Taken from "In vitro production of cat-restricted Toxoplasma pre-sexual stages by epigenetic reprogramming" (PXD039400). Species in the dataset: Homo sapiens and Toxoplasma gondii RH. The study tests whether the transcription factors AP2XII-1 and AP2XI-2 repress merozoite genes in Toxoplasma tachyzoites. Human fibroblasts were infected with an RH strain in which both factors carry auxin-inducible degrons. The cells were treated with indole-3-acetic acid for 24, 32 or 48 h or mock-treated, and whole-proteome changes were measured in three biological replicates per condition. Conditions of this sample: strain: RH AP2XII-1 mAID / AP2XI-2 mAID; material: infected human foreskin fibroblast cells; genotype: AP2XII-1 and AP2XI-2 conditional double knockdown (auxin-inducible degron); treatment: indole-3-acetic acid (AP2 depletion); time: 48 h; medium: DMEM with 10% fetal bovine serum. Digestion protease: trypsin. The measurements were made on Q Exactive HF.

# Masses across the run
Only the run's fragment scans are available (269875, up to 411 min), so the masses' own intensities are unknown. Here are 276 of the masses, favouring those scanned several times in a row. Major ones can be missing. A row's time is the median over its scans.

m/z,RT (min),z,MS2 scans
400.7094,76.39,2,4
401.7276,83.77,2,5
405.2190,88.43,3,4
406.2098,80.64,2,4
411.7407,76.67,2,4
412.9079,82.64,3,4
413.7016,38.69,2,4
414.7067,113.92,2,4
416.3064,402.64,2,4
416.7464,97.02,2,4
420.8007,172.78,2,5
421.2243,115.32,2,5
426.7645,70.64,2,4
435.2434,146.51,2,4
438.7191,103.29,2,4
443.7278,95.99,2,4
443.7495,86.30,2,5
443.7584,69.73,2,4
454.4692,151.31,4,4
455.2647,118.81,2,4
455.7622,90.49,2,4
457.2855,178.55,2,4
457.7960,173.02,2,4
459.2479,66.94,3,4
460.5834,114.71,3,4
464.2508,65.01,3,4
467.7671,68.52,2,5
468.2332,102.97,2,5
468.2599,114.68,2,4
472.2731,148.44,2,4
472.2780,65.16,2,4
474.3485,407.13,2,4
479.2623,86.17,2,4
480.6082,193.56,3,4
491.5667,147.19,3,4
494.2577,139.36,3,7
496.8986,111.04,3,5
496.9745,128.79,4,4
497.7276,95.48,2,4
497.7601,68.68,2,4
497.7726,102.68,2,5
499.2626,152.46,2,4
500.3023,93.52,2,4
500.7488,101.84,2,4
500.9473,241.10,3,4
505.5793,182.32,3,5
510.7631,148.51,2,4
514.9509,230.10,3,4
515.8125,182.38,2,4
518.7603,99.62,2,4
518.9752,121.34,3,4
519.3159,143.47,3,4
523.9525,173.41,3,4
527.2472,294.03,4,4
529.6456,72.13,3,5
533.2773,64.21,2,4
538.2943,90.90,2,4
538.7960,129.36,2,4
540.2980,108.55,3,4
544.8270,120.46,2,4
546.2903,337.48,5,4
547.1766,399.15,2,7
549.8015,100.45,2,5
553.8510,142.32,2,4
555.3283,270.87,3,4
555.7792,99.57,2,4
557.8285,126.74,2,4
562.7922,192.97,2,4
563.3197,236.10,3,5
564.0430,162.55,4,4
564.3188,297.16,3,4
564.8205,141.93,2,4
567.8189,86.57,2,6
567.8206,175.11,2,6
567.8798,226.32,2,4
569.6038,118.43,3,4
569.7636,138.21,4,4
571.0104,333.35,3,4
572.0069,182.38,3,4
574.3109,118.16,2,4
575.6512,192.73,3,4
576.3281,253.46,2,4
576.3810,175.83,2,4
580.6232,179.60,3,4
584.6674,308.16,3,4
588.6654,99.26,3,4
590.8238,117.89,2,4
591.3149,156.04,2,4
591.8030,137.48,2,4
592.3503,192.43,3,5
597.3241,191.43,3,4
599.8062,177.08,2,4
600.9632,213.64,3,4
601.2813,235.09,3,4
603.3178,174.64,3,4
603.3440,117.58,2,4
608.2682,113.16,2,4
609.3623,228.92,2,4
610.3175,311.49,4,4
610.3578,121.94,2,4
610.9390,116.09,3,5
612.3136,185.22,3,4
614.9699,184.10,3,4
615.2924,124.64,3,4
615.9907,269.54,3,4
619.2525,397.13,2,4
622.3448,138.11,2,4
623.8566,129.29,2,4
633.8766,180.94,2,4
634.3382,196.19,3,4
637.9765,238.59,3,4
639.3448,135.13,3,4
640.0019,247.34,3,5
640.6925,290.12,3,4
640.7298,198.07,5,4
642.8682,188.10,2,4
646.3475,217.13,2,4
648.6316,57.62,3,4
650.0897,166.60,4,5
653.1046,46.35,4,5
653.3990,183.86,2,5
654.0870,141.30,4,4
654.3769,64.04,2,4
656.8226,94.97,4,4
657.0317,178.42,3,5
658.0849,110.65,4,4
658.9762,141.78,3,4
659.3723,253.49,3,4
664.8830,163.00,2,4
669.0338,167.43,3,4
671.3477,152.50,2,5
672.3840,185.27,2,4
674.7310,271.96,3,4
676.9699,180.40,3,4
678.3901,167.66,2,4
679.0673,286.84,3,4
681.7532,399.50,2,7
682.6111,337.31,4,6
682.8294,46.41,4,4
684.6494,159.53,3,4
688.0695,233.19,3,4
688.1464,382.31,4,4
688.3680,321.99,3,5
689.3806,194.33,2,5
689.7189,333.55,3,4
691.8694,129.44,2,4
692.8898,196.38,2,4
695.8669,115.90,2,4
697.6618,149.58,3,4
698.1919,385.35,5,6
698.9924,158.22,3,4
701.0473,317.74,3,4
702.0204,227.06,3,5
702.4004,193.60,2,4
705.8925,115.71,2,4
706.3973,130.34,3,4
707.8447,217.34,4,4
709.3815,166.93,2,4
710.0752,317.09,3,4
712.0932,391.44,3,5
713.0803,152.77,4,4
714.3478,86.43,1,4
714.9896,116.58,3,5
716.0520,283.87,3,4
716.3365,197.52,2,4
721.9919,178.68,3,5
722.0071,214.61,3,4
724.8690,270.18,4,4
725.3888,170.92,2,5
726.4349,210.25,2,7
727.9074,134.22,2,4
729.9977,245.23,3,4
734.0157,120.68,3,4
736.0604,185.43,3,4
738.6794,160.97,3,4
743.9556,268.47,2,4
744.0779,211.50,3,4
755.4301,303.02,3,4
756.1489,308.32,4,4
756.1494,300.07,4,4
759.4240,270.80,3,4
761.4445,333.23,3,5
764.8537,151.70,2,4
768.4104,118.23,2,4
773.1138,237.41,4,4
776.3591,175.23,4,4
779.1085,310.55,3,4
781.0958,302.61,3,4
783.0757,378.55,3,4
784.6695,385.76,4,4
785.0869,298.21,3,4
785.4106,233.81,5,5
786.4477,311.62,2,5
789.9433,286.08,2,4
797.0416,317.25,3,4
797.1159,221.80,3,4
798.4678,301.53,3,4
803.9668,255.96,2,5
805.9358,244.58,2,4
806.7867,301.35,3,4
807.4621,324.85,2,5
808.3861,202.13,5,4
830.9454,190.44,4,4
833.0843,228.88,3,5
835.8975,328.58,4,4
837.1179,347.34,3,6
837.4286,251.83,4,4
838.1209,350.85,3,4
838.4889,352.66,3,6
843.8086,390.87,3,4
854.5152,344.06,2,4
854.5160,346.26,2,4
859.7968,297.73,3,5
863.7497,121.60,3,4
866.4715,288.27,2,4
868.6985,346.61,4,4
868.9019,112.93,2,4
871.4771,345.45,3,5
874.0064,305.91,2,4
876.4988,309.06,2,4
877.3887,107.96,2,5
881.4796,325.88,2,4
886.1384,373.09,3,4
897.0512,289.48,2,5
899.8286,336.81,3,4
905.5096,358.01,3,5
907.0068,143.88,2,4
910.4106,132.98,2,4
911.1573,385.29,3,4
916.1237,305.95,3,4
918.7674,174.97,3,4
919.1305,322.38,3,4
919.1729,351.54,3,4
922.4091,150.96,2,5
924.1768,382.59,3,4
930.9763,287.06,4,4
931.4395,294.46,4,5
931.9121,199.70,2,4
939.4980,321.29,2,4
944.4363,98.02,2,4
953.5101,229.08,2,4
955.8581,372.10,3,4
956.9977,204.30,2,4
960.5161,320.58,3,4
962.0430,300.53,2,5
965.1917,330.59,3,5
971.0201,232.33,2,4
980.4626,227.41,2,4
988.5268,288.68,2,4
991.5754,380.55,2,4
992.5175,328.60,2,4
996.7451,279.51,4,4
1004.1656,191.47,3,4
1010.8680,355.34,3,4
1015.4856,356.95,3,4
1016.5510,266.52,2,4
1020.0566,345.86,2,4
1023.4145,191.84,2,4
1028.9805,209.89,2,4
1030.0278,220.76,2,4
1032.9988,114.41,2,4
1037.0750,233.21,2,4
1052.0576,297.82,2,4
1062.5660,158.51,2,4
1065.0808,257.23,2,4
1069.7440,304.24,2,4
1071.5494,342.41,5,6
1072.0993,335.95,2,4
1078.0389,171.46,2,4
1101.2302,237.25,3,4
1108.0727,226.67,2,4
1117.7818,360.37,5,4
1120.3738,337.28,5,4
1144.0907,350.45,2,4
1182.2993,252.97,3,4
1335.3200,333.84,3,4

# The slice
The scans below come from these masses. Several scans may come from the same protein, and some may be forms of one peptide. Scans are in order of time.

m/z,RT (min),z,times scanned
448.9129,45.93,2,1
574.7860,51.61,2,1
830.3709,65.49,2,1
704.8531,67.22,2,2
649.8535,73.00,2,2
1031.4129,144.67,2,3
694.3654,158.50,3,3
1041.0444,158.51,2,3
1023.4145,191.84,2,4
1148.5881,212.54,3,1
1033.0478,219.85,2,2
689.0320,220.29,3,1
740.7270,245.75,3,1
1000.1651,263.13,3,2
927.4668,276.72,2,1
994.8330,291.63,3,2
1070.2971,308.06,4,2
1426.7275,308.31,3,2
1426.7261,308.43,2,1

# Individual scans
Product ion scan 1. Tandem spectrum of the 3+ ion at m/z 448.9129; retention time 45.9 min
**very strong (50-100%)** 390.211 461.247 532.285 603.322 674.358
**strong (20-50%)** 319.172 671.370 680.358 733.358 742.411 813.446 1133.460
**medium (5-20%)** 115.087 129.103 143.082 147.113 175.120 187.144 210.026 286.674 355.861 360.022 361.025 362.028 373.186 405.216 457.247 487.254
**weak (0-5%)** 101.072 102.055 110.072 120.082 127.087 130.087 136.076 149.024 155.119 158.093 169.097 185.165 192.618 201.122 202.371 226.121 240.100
Peak assignments:
ion	m/z
y6	532.29
y5	461.25
y7	603.32
y4	390.21
y8	674.36
b8	813.45
b7	742.41
b6	671.37
y3	319.17
b4	487.25
y1	175.12
y4-NH3	373.19
AA internal	143.08
AA-CO internal	115.09
y1-NH3	158.09
imm. E	102.06
imm. Q	101.07
Suggested sequence: TKEQIAAAAAAGSR
How sure: 99%

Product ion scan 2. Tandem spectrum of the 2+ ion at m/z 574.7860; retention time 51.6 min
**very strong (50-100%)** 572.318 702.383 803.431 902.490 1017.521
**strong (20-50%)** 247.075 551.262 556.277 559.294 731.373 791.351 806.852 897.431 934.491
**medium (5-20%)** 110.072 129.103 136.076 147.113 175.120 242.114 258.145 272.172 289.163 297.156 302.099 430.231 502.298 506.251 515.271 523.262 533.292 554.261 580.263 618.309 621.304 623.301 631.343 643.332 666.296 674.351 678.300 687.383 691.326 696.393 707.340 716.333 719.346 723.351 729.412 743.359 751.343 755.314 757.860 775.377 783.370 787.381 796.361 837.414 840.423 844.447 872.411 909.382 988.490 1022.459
Peak assignments:
ion	m/z
y7	803.43
y8	902.49
y9	1017.52
y6	702.38
b2	247.08
y5	631.34
y1-H2O	129.10
y4	502.30
y1	147.11
y2-NH3	258.15
Suggested sequence: MDVTAENIQK
How sure: 99%

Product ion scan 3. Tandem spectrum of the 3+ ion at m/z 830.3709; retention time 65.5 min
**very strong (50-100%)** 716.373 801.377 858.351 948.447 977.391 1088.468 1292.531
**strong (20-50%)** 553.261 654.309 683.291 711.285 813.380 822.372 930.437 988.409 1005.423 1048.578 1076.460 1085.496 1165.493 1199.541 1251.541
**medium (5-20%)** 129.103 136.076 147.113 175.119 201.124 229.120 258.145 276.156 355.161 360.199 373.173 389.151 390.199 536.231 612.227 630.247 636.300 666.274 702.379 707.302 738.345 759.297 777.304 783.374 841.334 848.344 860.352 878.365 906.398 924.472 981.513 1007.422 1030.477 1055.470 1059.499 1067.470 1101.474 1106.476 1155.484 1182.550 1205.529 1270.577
Peak assignments:
ion	m/z
y7-H2O	813.38
b13²⁺	707.30
b18²⁺	1007.42
y18²⁺	1030.48
y3	360.20
y1	175.12
Suggested sequence: QDNAQENAGEKDIEDREADQGR via the M+1 peak
How sure: 25%
Other contenders: PEEGRDMANRIGAFGYMEC(cam)SAK (5%)
The evidence is split between these peptides.

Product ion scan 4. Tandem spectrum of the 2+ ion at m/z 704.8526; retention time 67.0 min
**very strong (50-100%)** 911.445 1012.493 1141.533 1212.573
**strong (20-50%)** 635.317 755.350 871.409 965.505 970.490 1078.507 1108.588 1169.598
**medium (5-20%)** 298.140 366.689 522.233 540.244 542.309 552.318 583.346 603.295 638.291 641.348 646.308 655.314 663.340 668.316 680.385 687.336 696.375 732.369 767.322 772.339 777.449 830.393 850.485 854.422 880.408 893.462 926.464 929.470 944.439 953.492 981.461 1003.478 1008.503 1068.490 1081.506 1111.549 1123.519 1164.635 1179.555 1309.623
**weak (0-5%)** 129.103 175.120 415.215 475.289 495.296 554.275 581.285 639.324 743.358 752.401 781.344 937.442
Peak assignments:
ion	m/z
y11	1212.57
y9	1012.49
y10	1141.53
y8	911.45
y6	755.35
y12²⁺	655.31
y12	1309.62
y10-H2O	1123.52
y7	854.42
y5	668.32
y12-H2O²⁺	646.31
PAE internal	298.14
y1	175.12
y4	581.29
Suggested sequence: VPAETGVSSC(cam)VFR
How sure: 99%

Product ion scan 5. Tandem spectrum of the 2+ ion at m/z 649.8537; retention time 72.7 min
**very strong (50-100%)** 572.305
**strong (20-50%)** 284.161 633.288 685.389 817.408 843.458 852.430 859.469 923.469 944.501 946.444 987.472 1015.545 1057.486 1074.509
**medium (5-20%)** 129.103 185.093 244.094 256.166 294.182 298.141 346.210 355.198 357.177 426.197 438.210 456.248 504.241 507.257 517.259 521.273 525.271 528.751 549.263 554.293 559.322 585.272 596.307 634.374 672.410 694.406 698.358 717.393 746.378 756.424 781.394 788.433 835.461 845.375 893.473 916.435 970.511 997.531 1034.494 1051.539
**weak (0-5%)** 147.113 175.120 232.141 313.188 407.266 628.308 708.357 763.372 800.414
Peak assignments:
ion	m/z
y5	572.31
y10	1015.55
y9	944.50
y8	843.46
b3	284.16
y6	685.39
y7	756.42
b4	355.20
y10-H2O	997.53
PEAQ internal	426.20
y5-H2O	554.29
y3	346.21
a3	256.17
b2	185.09
b7-H2O	596.31
y1-H2O	129.10
b5	456.25
b6-H2O	525.27
PEA internal	298.14
y1	147.11
Suggested sequence: (ac)-AAVATSALPEAQK
How sure: 99%

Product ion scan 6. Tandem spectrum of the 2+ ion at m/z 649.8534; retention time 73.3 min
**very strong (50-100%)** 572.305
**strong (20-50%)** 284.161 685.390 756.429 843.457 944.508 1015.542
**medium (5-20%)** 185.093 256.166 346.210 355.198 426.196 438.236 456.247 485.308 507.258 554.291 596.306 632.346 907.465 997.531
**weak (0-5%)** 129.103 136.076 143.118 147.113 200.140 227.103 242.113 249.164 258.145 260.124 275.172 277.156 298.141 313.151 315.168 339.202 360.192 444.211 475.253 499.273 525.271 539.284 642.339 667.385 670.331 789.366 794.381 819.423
The same precursor as scan 5. Recurring here: scan 5's y1, y3, y5, y6, y7, y8, y9 and y10.
Peak assignments:
ion	m/z
y5	572.31
y10	1015.54
y9	944.51
y8	843.46
b3	284.16
y6	685.39
y7	756.43
b4	355.20
y10-H2O	997.53
y3	346.21
a3	256.17
b2	185.09
y5-H2O	554.29
b7-H2O	596.31
b5-H2O	438.24
b5	456.25
PEA internal	298.14
b6-H2O	525.27
y6-H2O	667.39
y2	275.17
y2-NH3	258.15
y4	475.25
y10-H2O²⁺	499.27
PE internal	227.10
ATS-H2O internal	242.11
ATS internal	260.12
y1	147.11
y1-H2O	129.10
Suggested sequence: (ac)-AAVATSALPEAQK
How sure: 99%

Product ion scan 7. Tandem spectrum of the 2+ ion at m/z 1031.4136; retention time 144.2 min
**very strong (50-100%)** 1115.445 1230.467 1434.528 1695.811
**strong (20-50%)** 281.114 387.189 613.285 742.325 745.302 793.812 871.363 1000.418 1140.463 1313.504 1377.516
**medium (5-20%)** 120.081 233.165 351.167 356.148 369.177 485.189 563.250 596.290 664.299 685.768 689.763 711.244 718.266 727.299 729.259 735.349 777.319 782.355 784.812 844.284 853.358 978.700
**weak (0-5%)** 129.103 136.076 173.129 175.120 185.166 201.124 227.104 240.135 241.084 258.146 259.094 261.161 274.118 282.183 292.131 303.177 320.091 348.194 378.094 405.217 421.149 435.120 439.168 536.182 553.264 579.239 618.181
Peak assignments:
ion	m/z
b10	1230.47
b9	1115.45
b12	1434.53
b11	1377.52
b8	1000.42
b6	742.33
b7	871.36
b11-CH4SO	1313.50
b5	613.29
y2	281.11
b3	387.19
imm. F	120.08
b7-H2O	853.36
EEPE internal	485.19
PEEEED internal	729.26
b3-H2O	369.18
EEP internal	356.15
LF-CO internal	233.17
LF internal	261.16
EP internal	227.10
M(ox)GFS internal	439.17
GFS-H2O internal	274.12
SL internal	201.12
b2-H2O	240.14
SL-CO internal	173.13
DDM(ox)G internal	435.12
GFS internal	292.13
EE internal	259.09
GFSL internal	405.22
b2	258.15
FSL internal	348.19
DM(ox)G internal	320.09
EE-H2O internal	241.08
Suggested sequence: KEEPEEEEDDM(ox)GFSLFD
How sure: 99%

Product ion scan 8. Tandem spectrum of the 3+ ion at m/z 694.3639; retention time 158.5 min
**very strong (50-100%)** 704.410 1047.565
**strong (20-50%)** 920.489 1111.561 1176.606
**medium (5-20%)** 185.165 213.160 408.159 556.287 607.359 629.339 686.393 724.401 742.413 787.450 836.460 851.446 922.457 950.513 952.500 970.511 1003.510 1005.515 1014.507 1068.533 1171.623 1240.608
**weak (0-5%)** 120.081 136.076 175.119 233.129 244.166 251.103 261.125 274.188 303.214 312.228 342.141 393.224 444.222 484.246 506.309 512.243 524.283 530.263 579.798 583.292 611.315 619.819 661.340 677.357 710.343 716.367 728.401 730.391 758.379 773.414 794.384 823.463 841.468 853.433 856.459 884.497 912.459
Peak assignments:
ion	m/z
y9-CH4SO	1047.57
y6	704.41
y9	1111.56
y10-CH4SO	1176.61
y7	851.45
y7-CH4SO	787.45
y10	1240.61
y8-CH4SO	950.51
y8	1014.51
b8	742.41
b10	970.51
PYM(ox) internal	408.16
y9²⁺	556.29
b8-H2O	724.40
b10-H2O	952.50
y6-H2O	686.39
b2	213.16
a2	185.17
y5	607.36
b9	841.47
y9-CH4SO²⁺	524.28
PY internal	261.13
y4	506.31
b9-H2O	823.46
PY-CO internal	233.13
y11-H2O²⁺	661.34
b3	312.23
imm. Y	136.08
y1	175.12
y3	393.22
imm. F	120.08
Suggested sequence: LVVASGNTVEPYM(ox)PTLFAR
How sure: 99%

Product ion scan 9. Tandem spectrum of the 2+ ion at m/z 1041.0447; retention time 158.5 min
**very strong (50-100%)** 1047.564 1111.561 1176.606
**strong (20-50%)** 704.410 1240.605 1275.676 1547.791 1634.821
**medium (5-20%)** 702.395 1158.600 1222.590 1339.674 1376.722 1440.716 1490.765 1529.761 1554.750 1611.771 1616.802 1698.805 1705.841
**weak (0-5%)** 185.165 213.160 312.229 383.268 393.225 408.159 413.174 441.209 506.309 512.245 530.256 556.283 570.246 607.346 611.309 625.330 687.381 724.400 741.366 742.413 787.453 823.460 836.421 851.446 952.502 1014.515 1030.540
Same neutral mass as scan 8, at another charge and at about the same time. Shared peaks include that scan's y3, y4, y6, y7, y8, y9, y9²⁺ and y10.
Peak assignments:
ion	m/z
y9-CH4SO	1047.56
y9	1111.56
y10-CH4SO	1176.61
y10	1240.61
y15-CH4SO	1634.82
y11-CH4SO	1275.68
y14-CH4SO	1547.79
y6	704.41
y12-CH4SO	1376.72
y11	1339.67
y13-CH4SO	1490.77
y15	1698.81
y14	1611.77
y12	1440.72
y13	1554.75
y10-H2O	1222.59
b8-H2O	724.40
b2	213.16
y7-CH4SO	787.45
y7	851.45
b3	312.23
b10-H2O	952.50
y8	1014.52
a2	185.17
y3	393.23
b9-H2O	823.46
y4	506.31
y6-NH3	687.38
b8	742.41
y9²⁺	556.28
b4	383.27
PYM(ox) internal	408.16
Suggested sequence: LVVASGNTVEPYM(ox)PTLFAR
How sure: 99%

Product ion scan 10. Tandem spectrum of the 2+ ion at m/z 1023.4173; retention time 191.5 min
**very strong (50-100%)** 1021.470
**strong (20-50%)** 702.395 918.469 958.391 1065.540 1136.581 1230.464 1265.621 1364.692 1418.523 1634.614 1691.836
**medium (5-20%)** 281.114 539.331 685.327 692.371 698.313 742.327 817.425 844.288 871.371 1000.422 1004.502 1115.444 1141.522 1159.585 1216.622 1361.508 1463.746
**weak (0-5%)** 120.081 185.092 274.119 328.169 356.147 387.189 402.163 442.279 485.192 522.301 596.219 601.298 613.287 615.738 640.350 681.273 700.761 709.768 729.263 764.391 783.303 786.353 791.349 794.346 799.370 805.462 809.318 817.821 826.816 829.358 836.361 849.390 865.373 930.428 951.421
Compared with scan 7, this peptide measures about 15.99 Da lighter. The peaks in common include that scan's b3, b5, b6, b7, b8, b9, b10 and y2. Shifted by that mass: scan 7's b11 to 1361.51, b12 to 1418.52.
Peak assignments:
ion	m/z
b10	1230.46
b12	1418.52
b14-H2O	1634.61
b11	1361.51
b8	1000.42
b9	1115.44
b6	742.33
y2	281.11
b7	871.37
y6	685.33
b12²⁺	709.77
EEPE internal	485.19
b14-H2O²⁺	817.82
imm. F	120.08
b13²⁺	783.30
b5	613.29
b10²⁺	615.74
b14²⁺	826.82
b12-H2O²⁺	700.76
b3	387.19
EEP internal	356.15
PEEEED internal	729.26
Suggested sequence: KEEPEEEEDDMGFSLFD
How sure: 99%

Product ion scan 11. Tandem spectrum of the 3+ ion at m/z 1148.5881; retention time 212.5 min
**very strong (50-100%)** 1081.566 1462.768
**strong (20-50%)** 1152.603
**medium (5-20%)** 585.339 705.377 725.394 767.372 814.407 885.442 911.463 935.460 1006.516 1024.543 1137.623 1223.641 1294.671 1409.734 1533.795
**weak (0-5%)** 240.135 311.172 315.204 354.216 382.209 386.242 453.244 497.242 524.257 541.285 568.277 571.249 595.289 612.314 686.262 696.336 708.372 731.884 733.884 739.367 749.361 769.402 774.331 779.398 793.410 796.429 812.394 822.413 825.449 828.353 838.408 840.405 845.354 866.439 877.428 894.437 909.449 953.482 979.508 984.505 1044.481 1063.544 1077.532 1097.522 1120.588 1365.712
Peak assignments:
ion	m/z
y18	1462.77
y13	1081.57
y14	1152.60
b11	1137.62
y15	1223.64
b10	1024.54
y11	885.44
y10	814.41
y16	1294.67
b7	725.39
y19	1533.80
b9	911.46
b14	1409.73
b10-H2O	1006.52
y7	585.34
b11-NH3	1120.59
b8	796.43
b7-NH3	708.37
y17	1365.71
PAAAA internal	382.21
b9-NH3	894.44
b6	612.31
AAAP internal	311.17
y9-H2O	739.37
y13²⁺	541.29
y3	315.20
b6-NH3	595.29
y18²⁺	731.88
b8-NH3	779.40
y13-H2O	1063.54
AAP internal	240.14
y12	984.51
y4	386.24
Suggested sequence: ALQGQNIADLISNAGAC(cam)AAAAPAAAAPVAGGDAGAAPAK
How sure: 99%

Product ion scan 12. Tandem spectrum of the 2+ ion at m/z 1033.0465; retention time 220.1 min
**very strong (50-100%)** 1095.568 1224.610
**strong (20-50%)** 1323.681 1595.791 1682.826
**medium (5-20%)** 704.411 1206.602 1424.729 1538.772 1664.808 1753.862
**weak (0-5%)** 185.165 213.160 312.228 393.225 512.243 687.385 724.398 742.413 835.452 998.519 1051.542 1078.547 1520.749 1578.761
Against scan 8, the neutral mass is about 15.99 Da lighter. Shared peaks include that scan's b2, b3, b8, y3 and y6. Shifted by that mass: that scan's y7 to 835.45, y8 to 998.52, y9 to 1095.57, y10 to 1224.61.
Peak assignments:
ion	m/z
y9	1095.57
y10	1224.61
y11	1323.68
y15	1682.83
y14	1595.79
y12	1424.73
y6	704.41
y16	1753.86
y13	1538.77
y10-H2O	1206.60
y15-H2O	1664.81
y7	835.45
y14-NH3	1578.76
y13-H2O	1520.75
y8	998.52
b8-H2O	724.40
y9-NH3	1078.55
b2	213.16
b3	312.23
y6-NH3	687.39
b8	742.41
a2	185.17
y3	393.23
Suggested sequence: LVVASGNTVEPYMPTLFAR
How sure: 99%

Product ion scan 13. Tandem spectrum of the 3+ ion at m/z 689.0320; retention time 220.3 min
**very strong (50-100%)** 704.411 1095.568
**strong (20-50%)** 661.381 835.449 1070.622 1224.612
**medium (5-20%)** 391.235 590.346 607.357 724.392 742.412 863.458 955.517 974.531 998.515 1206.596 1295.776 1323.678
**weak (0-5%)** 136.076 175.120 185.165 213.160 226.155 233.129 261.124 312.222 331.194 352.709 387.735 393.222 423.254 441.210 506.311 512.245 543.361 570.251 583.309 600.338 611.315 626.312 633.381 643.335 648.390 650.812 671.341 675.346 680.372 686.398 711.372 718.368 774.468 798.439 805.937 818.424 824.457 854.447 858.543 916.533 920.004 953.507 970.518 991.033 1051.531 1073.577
Same neutral mass as scan 12, at another charge and at about the same time. Shared peaks include that scan's b8, y3, y6, y7, y8, y9, y10 and y11.
Peak assignments:
ion	m/z
y9	1095.57
y6	704.41
y10	1224.61
y7	835.45
y8	998.52
y5	607.36
y10-H2O	1206.60
y11	1323.68
b8	742.41
y6-H2O	686.40
b10	970.52
a2	185.17
PY internal	261.12
b2	213.16
PY-CO internal	233.13
y4	506.31
b9-NH3	824.46
y7-NH3	818.42
y6²⁺	352.71
imm. Y	136.08
y3	393.22
y1	175.12
Suggested sequence: LVVASGNTVEPYMPTLFAR
How sure: 99%

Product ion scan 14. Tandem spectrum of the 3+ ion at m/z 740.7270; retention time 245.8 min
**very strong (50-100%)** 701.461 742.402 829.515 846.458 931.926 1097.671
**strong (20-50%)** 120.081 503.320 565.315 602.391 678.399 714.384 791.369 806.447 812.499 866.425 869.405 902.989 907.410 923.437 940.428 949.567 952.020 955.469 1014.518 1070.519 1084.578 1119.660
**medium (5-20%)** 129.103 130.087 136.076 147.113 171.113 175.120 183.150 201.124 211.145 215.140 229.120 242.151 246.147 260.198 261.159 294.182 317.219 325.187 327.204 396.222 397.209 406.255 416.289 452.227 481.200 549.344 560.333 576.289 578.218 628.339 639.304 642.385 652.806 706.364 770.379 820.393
Peak assignments: nothing assigned
Suggested sequence: no reliable match

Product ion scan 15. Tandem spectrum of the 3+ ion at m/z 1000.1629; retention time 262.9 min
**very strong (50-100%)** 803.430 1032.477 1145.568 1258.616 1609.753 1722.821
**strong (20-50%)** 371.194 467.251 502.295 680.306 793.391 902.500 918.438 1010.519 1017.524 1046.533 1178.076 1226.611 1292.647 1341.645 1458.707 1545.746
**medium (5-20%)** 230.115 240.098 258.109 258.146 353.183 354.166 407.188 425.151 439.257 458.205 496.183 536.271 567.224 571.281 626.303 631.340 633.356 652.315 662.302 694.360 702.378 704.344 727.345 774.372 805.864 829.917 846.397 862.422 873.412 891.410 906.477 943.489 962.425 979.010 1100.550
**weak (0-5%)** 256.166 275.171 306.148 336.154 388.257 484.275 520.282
Relative to scan 2, this peptide measures about 1849.91 Da heavier. The peaks in common include scan 2's y4, y5, y6, y7, y8 and y9.
Peak assignments:
ion	m/z
y14	1609.75
b10-H2O	1145.57
b9-H2O	1032.48
y7	803.43
y15	1722.82
y14-CH4SO	1545.75
y11	1292.65
y9	1017.52
b3	371.19
y13-CH4SO	1458.71
b4-NH3	467.25
y4	502.30
y18²⁺	1010.52
y8	902.50
b3-NH3	354.17
y6	702.38
b2	258.11
b8-NH3	962.43
y5	631.34
b3-H2O	353.18
b6-H2O	727.35
b5-H2O	626.30
y12²⁺	704.34
y2-NH3	258.15
C(cam)TY internal	425.15
b2-H2O	240.10
C(cam)TYA internal	496.18
a2	230.12
TYA internal	336.15
y2	275.17
y3	388.26
YAA internal	306.15
b4	484.28
AAL internal	256.17
Suggested sequence: QELLC(cam)TYAALILSDDKM(ox)DVTAENIQK
How sure: 99%

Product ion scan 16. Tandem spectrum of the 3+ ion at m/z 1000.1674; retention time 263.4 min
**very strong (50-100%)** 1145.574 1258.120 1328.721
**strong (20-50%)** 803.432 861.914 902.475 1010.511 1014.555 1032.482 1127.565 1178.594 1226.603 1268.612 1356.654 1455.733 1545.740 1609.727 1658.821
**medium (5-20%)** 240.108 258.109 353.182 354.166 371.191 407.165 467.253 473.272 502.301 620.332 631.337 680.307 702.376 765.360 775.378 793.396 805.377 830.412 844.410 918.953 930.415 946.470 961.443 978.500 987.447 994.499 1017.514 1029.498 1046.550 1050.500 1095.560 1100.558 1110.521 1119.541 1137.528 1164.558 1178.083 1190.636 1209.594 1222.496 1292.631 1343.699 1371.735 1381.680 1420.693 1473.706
The same precursor as scan 15. Shared peaks include scan 15's y4, y5, y6, y7, y9, y11, y14 and y18²⁺.
Peak assignments:
ion	m/z
y22²⁺	1258.12
b10-H2O	1145.57
y7	803.43
b9-H2O	1032.48
y14-CH4SO	1545.74
y15-CH4SO	1658.82
y14	1609.73
y18²⁺	1010.51
y20²⁺	1127.57
y15²⁺	861.91
y21²⁺ M+1	1178.59
b3	371.19
y10-CH4SO	1100.56
y20-CH4SO²⁺	1095.56
y10	1164.56
b8-H2O	961.44
y14²⁺	805.38
y9	1017.51
b12-H2O	1371.74
y6	702.38
b3-NH3	354.17
y11	1292.63
b2	258.11
b4-NH3	467.25
parent-NH3³⁺	994.50
y4	502.30
y21²⁺	1178.08
b3-H2O	353.18
b9	1050.50
y5	631.34
Suggested sequence: QELLC(cam)TYAALILSDDKM(ox)DVTAENIQK
How sure: 99%

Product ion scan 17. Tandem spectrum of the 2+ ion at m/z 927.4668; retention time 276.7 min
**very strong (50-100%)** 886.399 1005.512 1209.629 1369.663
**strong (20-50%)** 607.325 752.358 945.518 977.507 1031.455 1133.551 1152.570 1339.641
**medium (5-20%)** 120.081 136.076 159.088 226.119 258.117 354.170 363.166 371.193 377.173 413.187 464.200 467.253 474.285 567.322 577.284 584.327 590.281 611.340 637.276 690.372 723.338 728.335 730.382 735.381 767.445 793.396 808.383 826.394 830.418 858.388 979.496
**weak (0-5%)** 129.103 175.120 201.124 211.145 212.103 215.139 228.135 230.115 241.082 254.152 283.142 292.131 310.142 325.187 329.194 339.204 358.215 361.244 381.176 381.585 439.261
Peak assignments:
ion	m/z
y12	1369.66
y11	1209.63
y9	945.52
y5	577.28
b3-H2O	354.17
b6-H2O	728.34
y4	464.20
y6	690.37
b4-H2O	467.25
imm. Y	136.08
y3	377.17
y1-H2O	129.10
b2-H2O	241.08
Suggested sequence: Q(deam)ELLC(cam)TYAALILSDDK
How sure: 55%
Other contenders: QELLC(cam)TYAALILSDDK via the M+1 peak (35%)
Either deamidation, or the instrument picked a heavier isotope.

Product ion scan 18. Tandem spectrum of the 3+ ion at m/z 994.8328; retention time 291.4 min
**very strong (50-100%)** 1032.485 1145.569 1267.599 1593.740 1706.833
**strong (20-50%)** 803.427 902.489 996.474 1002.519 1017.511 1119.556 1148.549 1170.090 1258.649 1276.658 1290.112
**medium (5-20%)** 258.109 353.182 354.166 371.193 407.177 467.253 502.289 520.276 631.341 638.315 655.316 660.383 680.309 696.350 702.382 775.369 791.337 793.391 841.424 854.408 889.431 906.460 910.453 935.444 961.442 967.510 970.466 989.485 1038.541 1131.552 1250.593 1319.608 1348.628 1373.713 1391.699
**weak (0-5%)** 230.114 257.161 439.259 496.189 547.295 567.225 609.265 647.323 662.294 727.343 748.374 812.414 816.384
Compared with scan 15, this peptide measures about 15.99 Da lighter. Shared peaks include that scan's b2, b3, y4, y5, y6, y7, y8 and y9. Moved by the same mass, divided by the ion's charge: that scan's y12²⁺ to 696.35, y14 to 1593.74, y18²⁺ to 1002.52.
Peak assignments:
ion	m/z
y14	1593.74
b15	1706.83
b10-H2O	1145.57
b9-H2O	1032.49
y10	1148.55
y18²⁺	1002.52
b11-H2O	1258.65
y21²⁺	1170.09
y9	1017.51
y7	803.43
y20²⁺	1119.56
b11	1276.66
y8	902.49
b3	371.19
b8-H2O	961.44
y16²⁺	910.45
b3-NH3	354.17
y12	1391.70
y10-NH3	1131.55
y6	702.38
b4-NH3	467.25
b2	258.11
y12²⁺	696.35
b3-H2O	353.18
y4	502.29
y5	631.34
b6-H2O	727.34
C(cam)TYA internal	496.19
a2	230.11
y2-H2O	257.16
Suggested sequence: QELLC(cam)TYAALILSDDKMDVTAENIQK
How sure: 99%

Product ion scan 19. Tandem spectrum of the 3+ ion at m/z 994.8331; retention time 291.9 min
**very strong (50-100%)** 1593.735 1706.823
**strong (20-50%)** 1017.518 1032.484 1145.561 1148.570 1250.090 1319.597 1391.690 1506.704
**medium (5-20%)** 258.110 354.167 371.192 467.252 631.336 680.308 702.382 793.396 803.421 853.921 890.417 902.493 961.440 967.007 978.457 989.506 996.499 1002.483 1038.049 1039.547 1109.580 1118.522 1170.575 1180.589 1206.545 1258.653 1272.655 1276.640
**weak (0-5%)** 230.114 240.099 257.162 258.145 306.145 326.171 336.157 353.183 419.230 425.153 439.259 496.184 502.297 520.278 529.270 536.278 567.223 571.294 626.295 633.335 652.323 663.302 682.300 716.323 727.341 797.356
Same precursor as scan 18. Recurring here: scan 18's y5, y6, y7, y8, y9, y10, y12 and y14.
Peak assignments:
ion	m/z
b15	1706.82
y14	1593.74
y10	1148.57
b9-H2O	1032.48
b10-H2O	1145.56
y22²⁺	1250.09
y12	1391.69
y13	1506.70
y9	1017.52
y15²⁺	853.92
b8-H2O	961.44
b11-H2O	1258.65
y17²⁺	967.01
y7	803.42
b11	1276.64
b3	371.19
y8	902.49
y19²⁺	1038.05
b4-NH3	467.25
y5	631.34
b3-NH3	354.17
y6	702.38
b2	258.11
b7-H2O	890.42
y4	502.30
b5-H2O	626.30
b3-H2O	353.18
b6-H2O	727.34
a2	230.11
y2-NH3	258.15
b2-H2O	240.10
YAAL internal	419.23
YAA internal	306.15
y2-H2O	257.16
C(cam)TYA internal	496.18
TYA internal	336.16
Suggested sequence: QELLC(cam)TYAALILSDDKMDVTAENIQK
How sure: 99%

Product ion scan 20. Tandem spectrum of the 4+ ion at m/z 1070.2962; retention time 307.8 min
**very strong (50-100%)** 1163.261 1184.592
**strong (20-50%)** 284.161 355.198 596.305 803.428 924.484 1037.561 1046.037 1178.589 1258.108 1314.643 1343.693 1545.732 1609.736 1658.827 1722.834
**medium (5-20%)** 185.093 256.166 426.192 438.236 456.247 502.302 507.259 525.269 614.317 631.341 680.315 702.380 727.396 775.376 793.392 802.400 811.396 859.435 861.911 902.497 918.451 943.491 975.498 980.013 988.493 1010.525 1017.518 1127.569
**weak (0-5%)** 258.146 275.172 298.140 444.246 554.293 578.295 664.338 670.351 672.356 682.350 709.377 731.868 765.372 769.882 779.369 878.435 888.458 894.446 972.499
Relative to scan 16, this peptide measures about 1279.68 Da heavier. The peaks in common include scan 16's y6, y7, y9, y14, y15²⁺, y18²⁺, y20²⁺ and y22²⁺.
Peak assignments:
ion	m/z
y31³⁺	1184.59
y15	1722.83
b7-H2O	596.31
y14	1609.74
y15-CH4SO	1658.83
y22²⁺	1258.11
b3	284.16
y7	803.43
b4	355.20
y23²⁺	1314.64
y19²⁺	1046.04
b5	456.25
y15²⁺	861.91
y8	902.50
y9	1017.52
b6-H2O	525.27
y20²⁺	1127.57
y16²⁺	918.45
y18²⁺	1010.53
y6	702.38
b8	727.40
y4	502.30
a3	256.17
b7	614.32
b5-H2O	438.24
y5	631.34
b2	185.09
PEAQK internal	554.29
PEAQKQ internal	682.35
y2-NH3	258.15
PEA internal	298.14
y2	275.17
Suggested sequence: (ac)-AAVATSALPEAQKQELLC(cam)TYAALILSDDKM(ox)DVTAENIQK
How sure: 99%

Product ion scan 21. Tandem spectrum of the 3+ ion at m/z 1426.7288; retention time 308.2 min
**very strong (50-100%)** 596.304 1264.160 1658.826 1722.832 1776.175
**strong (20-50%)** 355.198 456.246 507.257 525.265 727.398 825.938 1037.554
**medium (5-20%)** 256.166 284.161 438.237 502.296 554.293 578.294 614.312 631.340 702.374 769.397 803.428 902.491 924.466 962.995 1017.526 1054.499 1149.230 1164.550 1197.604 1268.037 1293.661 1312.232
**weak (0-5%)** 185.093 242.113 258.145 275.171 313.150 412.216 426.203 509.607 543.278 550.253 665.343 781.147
Same neutral mass as scan 20, at another charge and at about the same time. Shared peaks include scan 20's y2, y4, y5, y6, y7, y8, y9 and y15.
Peak assignments:
ion	m/z
b7-H2O	596.30
y15-CH4SO	1658.83
y15	1722.83
b4	355.20
b5	456.25
b6-H2O	525.27
b16²⁺	825.94
b8	727.40
b3	284.16
y8	902.49
y7	803.43
y6	702.37
b15²⁺	769.40
y10	1164.55
b7	614.31
y9	1017.53
b5-H2O	438.24
y4	502.30
y5	631.34
PEAQK internal	554.29
a3	256.17
b6	543.28
y2-NH3	258.15
b2	185.09
y2	275.17
Suggested sequence: (ac)-AAVATSALPEAQKQELLC(cam)TYAALILSDDKM(ox)DVTAENIQK
How sure: 90%

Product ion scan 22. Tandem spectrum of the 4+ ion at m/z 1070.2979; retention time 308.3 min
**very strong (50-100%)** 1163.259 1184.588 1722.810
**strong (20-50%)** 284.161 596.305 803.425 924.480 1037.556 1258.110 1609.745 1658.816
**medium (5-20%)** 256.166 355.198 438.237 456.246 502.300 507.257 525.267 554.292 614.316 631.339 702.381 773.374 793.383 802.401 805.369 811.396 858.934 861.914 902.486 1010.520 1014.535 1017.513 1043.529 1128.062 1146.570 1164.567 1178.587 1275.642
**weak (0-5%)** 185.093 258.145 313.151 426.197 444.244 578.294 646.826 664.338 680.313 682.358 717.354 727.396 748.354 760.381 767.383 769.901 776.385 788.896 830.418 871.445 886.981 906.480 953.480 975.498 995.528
Same neutral mass as scan 21, in a different charge state and at about the same time. Recurring here: that scan's y4, y5, y6, y7, y8, y9, y10 and y15.
Peak assignments:
ion	m/z
y31³⁺	1184.59
y15	1722.81
y14	1609.75
y22²⁺	1258.11
b7-H2O	596.31
y15-CH4SO	1658.82
y7	803.43
b3	284.16
b4	355.20
y9	1017.51
y15²⁺	861.91
y18²⁺	1010.52
b6-H2O	525.27
y11-NH3	1275.64
y10	1164.57
y6	702.38
b5	456.25
y8	902.49
y14²⁺	805.37
y4	502.30
a3	256.17
b5-H2O	438.24
PEAQK internal	554.29
y5	631.34
b7	614.32
y14-CH4SO²⁺	773.37
b8	727.40
b2	185.09
b10	953.48
PEAQ internal	426.20
y11²⁺	646.83
b15-H2O²⁺	760.38
y2-NH3	258.15
Suggested sequence: (ac)-AAVATSALPEAQKQELLC(cam)TYAALILSDDKM(ox)DVTAENIQK
How sure: 99%

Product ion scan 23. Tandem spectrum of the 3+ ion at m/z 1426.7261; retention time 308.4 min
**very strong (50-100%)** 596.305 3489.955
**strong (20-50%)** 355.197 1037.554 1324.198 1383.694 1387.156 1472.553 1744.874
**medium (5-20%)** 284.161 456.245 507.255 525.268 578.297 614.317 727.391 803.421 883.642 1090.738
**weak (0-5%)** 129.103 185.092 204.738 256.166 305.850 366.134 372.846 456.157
The same neutral mass as scan 20, in a different charge state. Recurring here: scan 20's b2, b3, b4, b5, b7, b8 and y7.
Peak assignments:
ion	m/z
b7-H2O	596.31
b4	355.20
b5	456.25
y7	803.42
b8	727.39
b3	284.16
b6-H2O	525.27
b7	614.32
a3	256.17
b2	185.09
y1-H2O	129.10
Suggested sequence: (ac)-AAVATSALPEAQKQELLC(cam)TYAALILSDDKM(ox)DVTAENIQK
How sure: 60%

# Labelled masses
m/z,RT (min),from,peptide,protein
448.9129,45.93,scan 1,TKEQIAAAAAAGSR,40S ribosomal protein S25 (A0A125YRD7)
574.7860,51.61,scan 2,MDVTAENIQK,60S ribosomal protein P1 (A0A0F6VX85)
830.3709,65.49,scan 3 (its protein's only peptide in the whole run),QDNAQENAGEKDIEDREADQGR via the M+1 peak (only a guess),"Putative transmembrane protein (B6K8J1), if the peptide is right (rests on one peptide)"
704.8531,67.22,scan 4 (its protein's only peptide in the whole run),VPAETGVSSC(cam)VFR,Putative transmembrane protein (B6K8J1) (rests on one peptide)
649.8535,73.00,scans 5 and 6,(ac)-AAVATSALPEAQK,60S ribosomal protein P1 (A0A0F6VX85)
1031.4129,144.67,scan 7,KEEPEEEEDDM(ox)GFSLFD,60S ribosomal protein P1 (A0A0F6VX85)
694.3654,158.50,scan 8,LVVASGNTVEPYM(ox)PTLFAR,60S ribosomal protein P1 (A0A0F6VX85)
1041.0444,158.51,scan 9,LVVASGNTVEPYM(ox)PTLFAR,60S ribosomal protein P1 (A0A0F6VX85)
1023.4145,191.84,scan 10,KEEPEEEEDDMGFSLFD,60S ribosomal protein P1 (A0A0F6VX85)
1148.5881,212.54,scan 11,ALQGQNIADLISNAGAC(cam)AAAAPAAAAPVAGGDAGAAPAK,60S ribosomal protein P1 (A0A0F6VX85)
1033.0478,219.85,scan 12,LVVASGNTVEPYMPTLFAR,60S ribosomal protein P1 (A0A0F6VX85)
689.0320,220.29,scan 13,LVVASGNTVEPYMPTLFAR,60S ribosomal protein P1 (A0A0F6VX85)
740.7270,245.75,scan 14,no label,-
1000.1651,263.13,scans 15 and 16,QELLC(cam)TYAALILSDDKM(ox)DVTAENIQK,60S ribosomal protein P1 (A0A0F6VX85)
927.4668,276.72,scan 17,Q(deam)ELLC(cam)TYAALILSDDK (uncertain),60S ribosomal protein P1 (A0A0F6VX85)
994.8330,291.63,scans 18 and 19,QELLC(cam)TYAALILSDDKMDVTAENIQK,60S ribosomal protein P1 (A0A0F6VX85)
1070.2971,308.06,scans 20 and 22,(ac)-AAVATSALPEAQKQELLC(cam)TYAALILSDDKM(ox)DVTAENIQK,60S ribosomal protein P1 (A0A0F6VX85)
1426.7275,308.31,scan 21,(ac)-AAVATSALPEAQKQELLC(cam)TYAALILSDDKM(ox)DVTAENIQK,60S ribosomal protein P1 (A0A0F6VX85)
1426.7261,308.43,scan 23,(ac)-AAVATSALPEAQKQELLC(cam)TYAALILSDDKM(ox)DVTAENIQK (uncertain),"60S ribosomal protein P1 (A0A0F6VX85), if the peptide is right"

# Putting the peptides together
- Scans 2, 5, 6, 7, 8, 9, 10, 11, 12, 13, 15, 16, 17, 18, 19, 20, 21 and 22: 8 peptides of 60S ribosomal protein P1 (A0A0F6VX85, Toxoplasma gondii). These scans cover residues 2-98 and 102-118 of its 118 residues. Scan 23 may belong here too.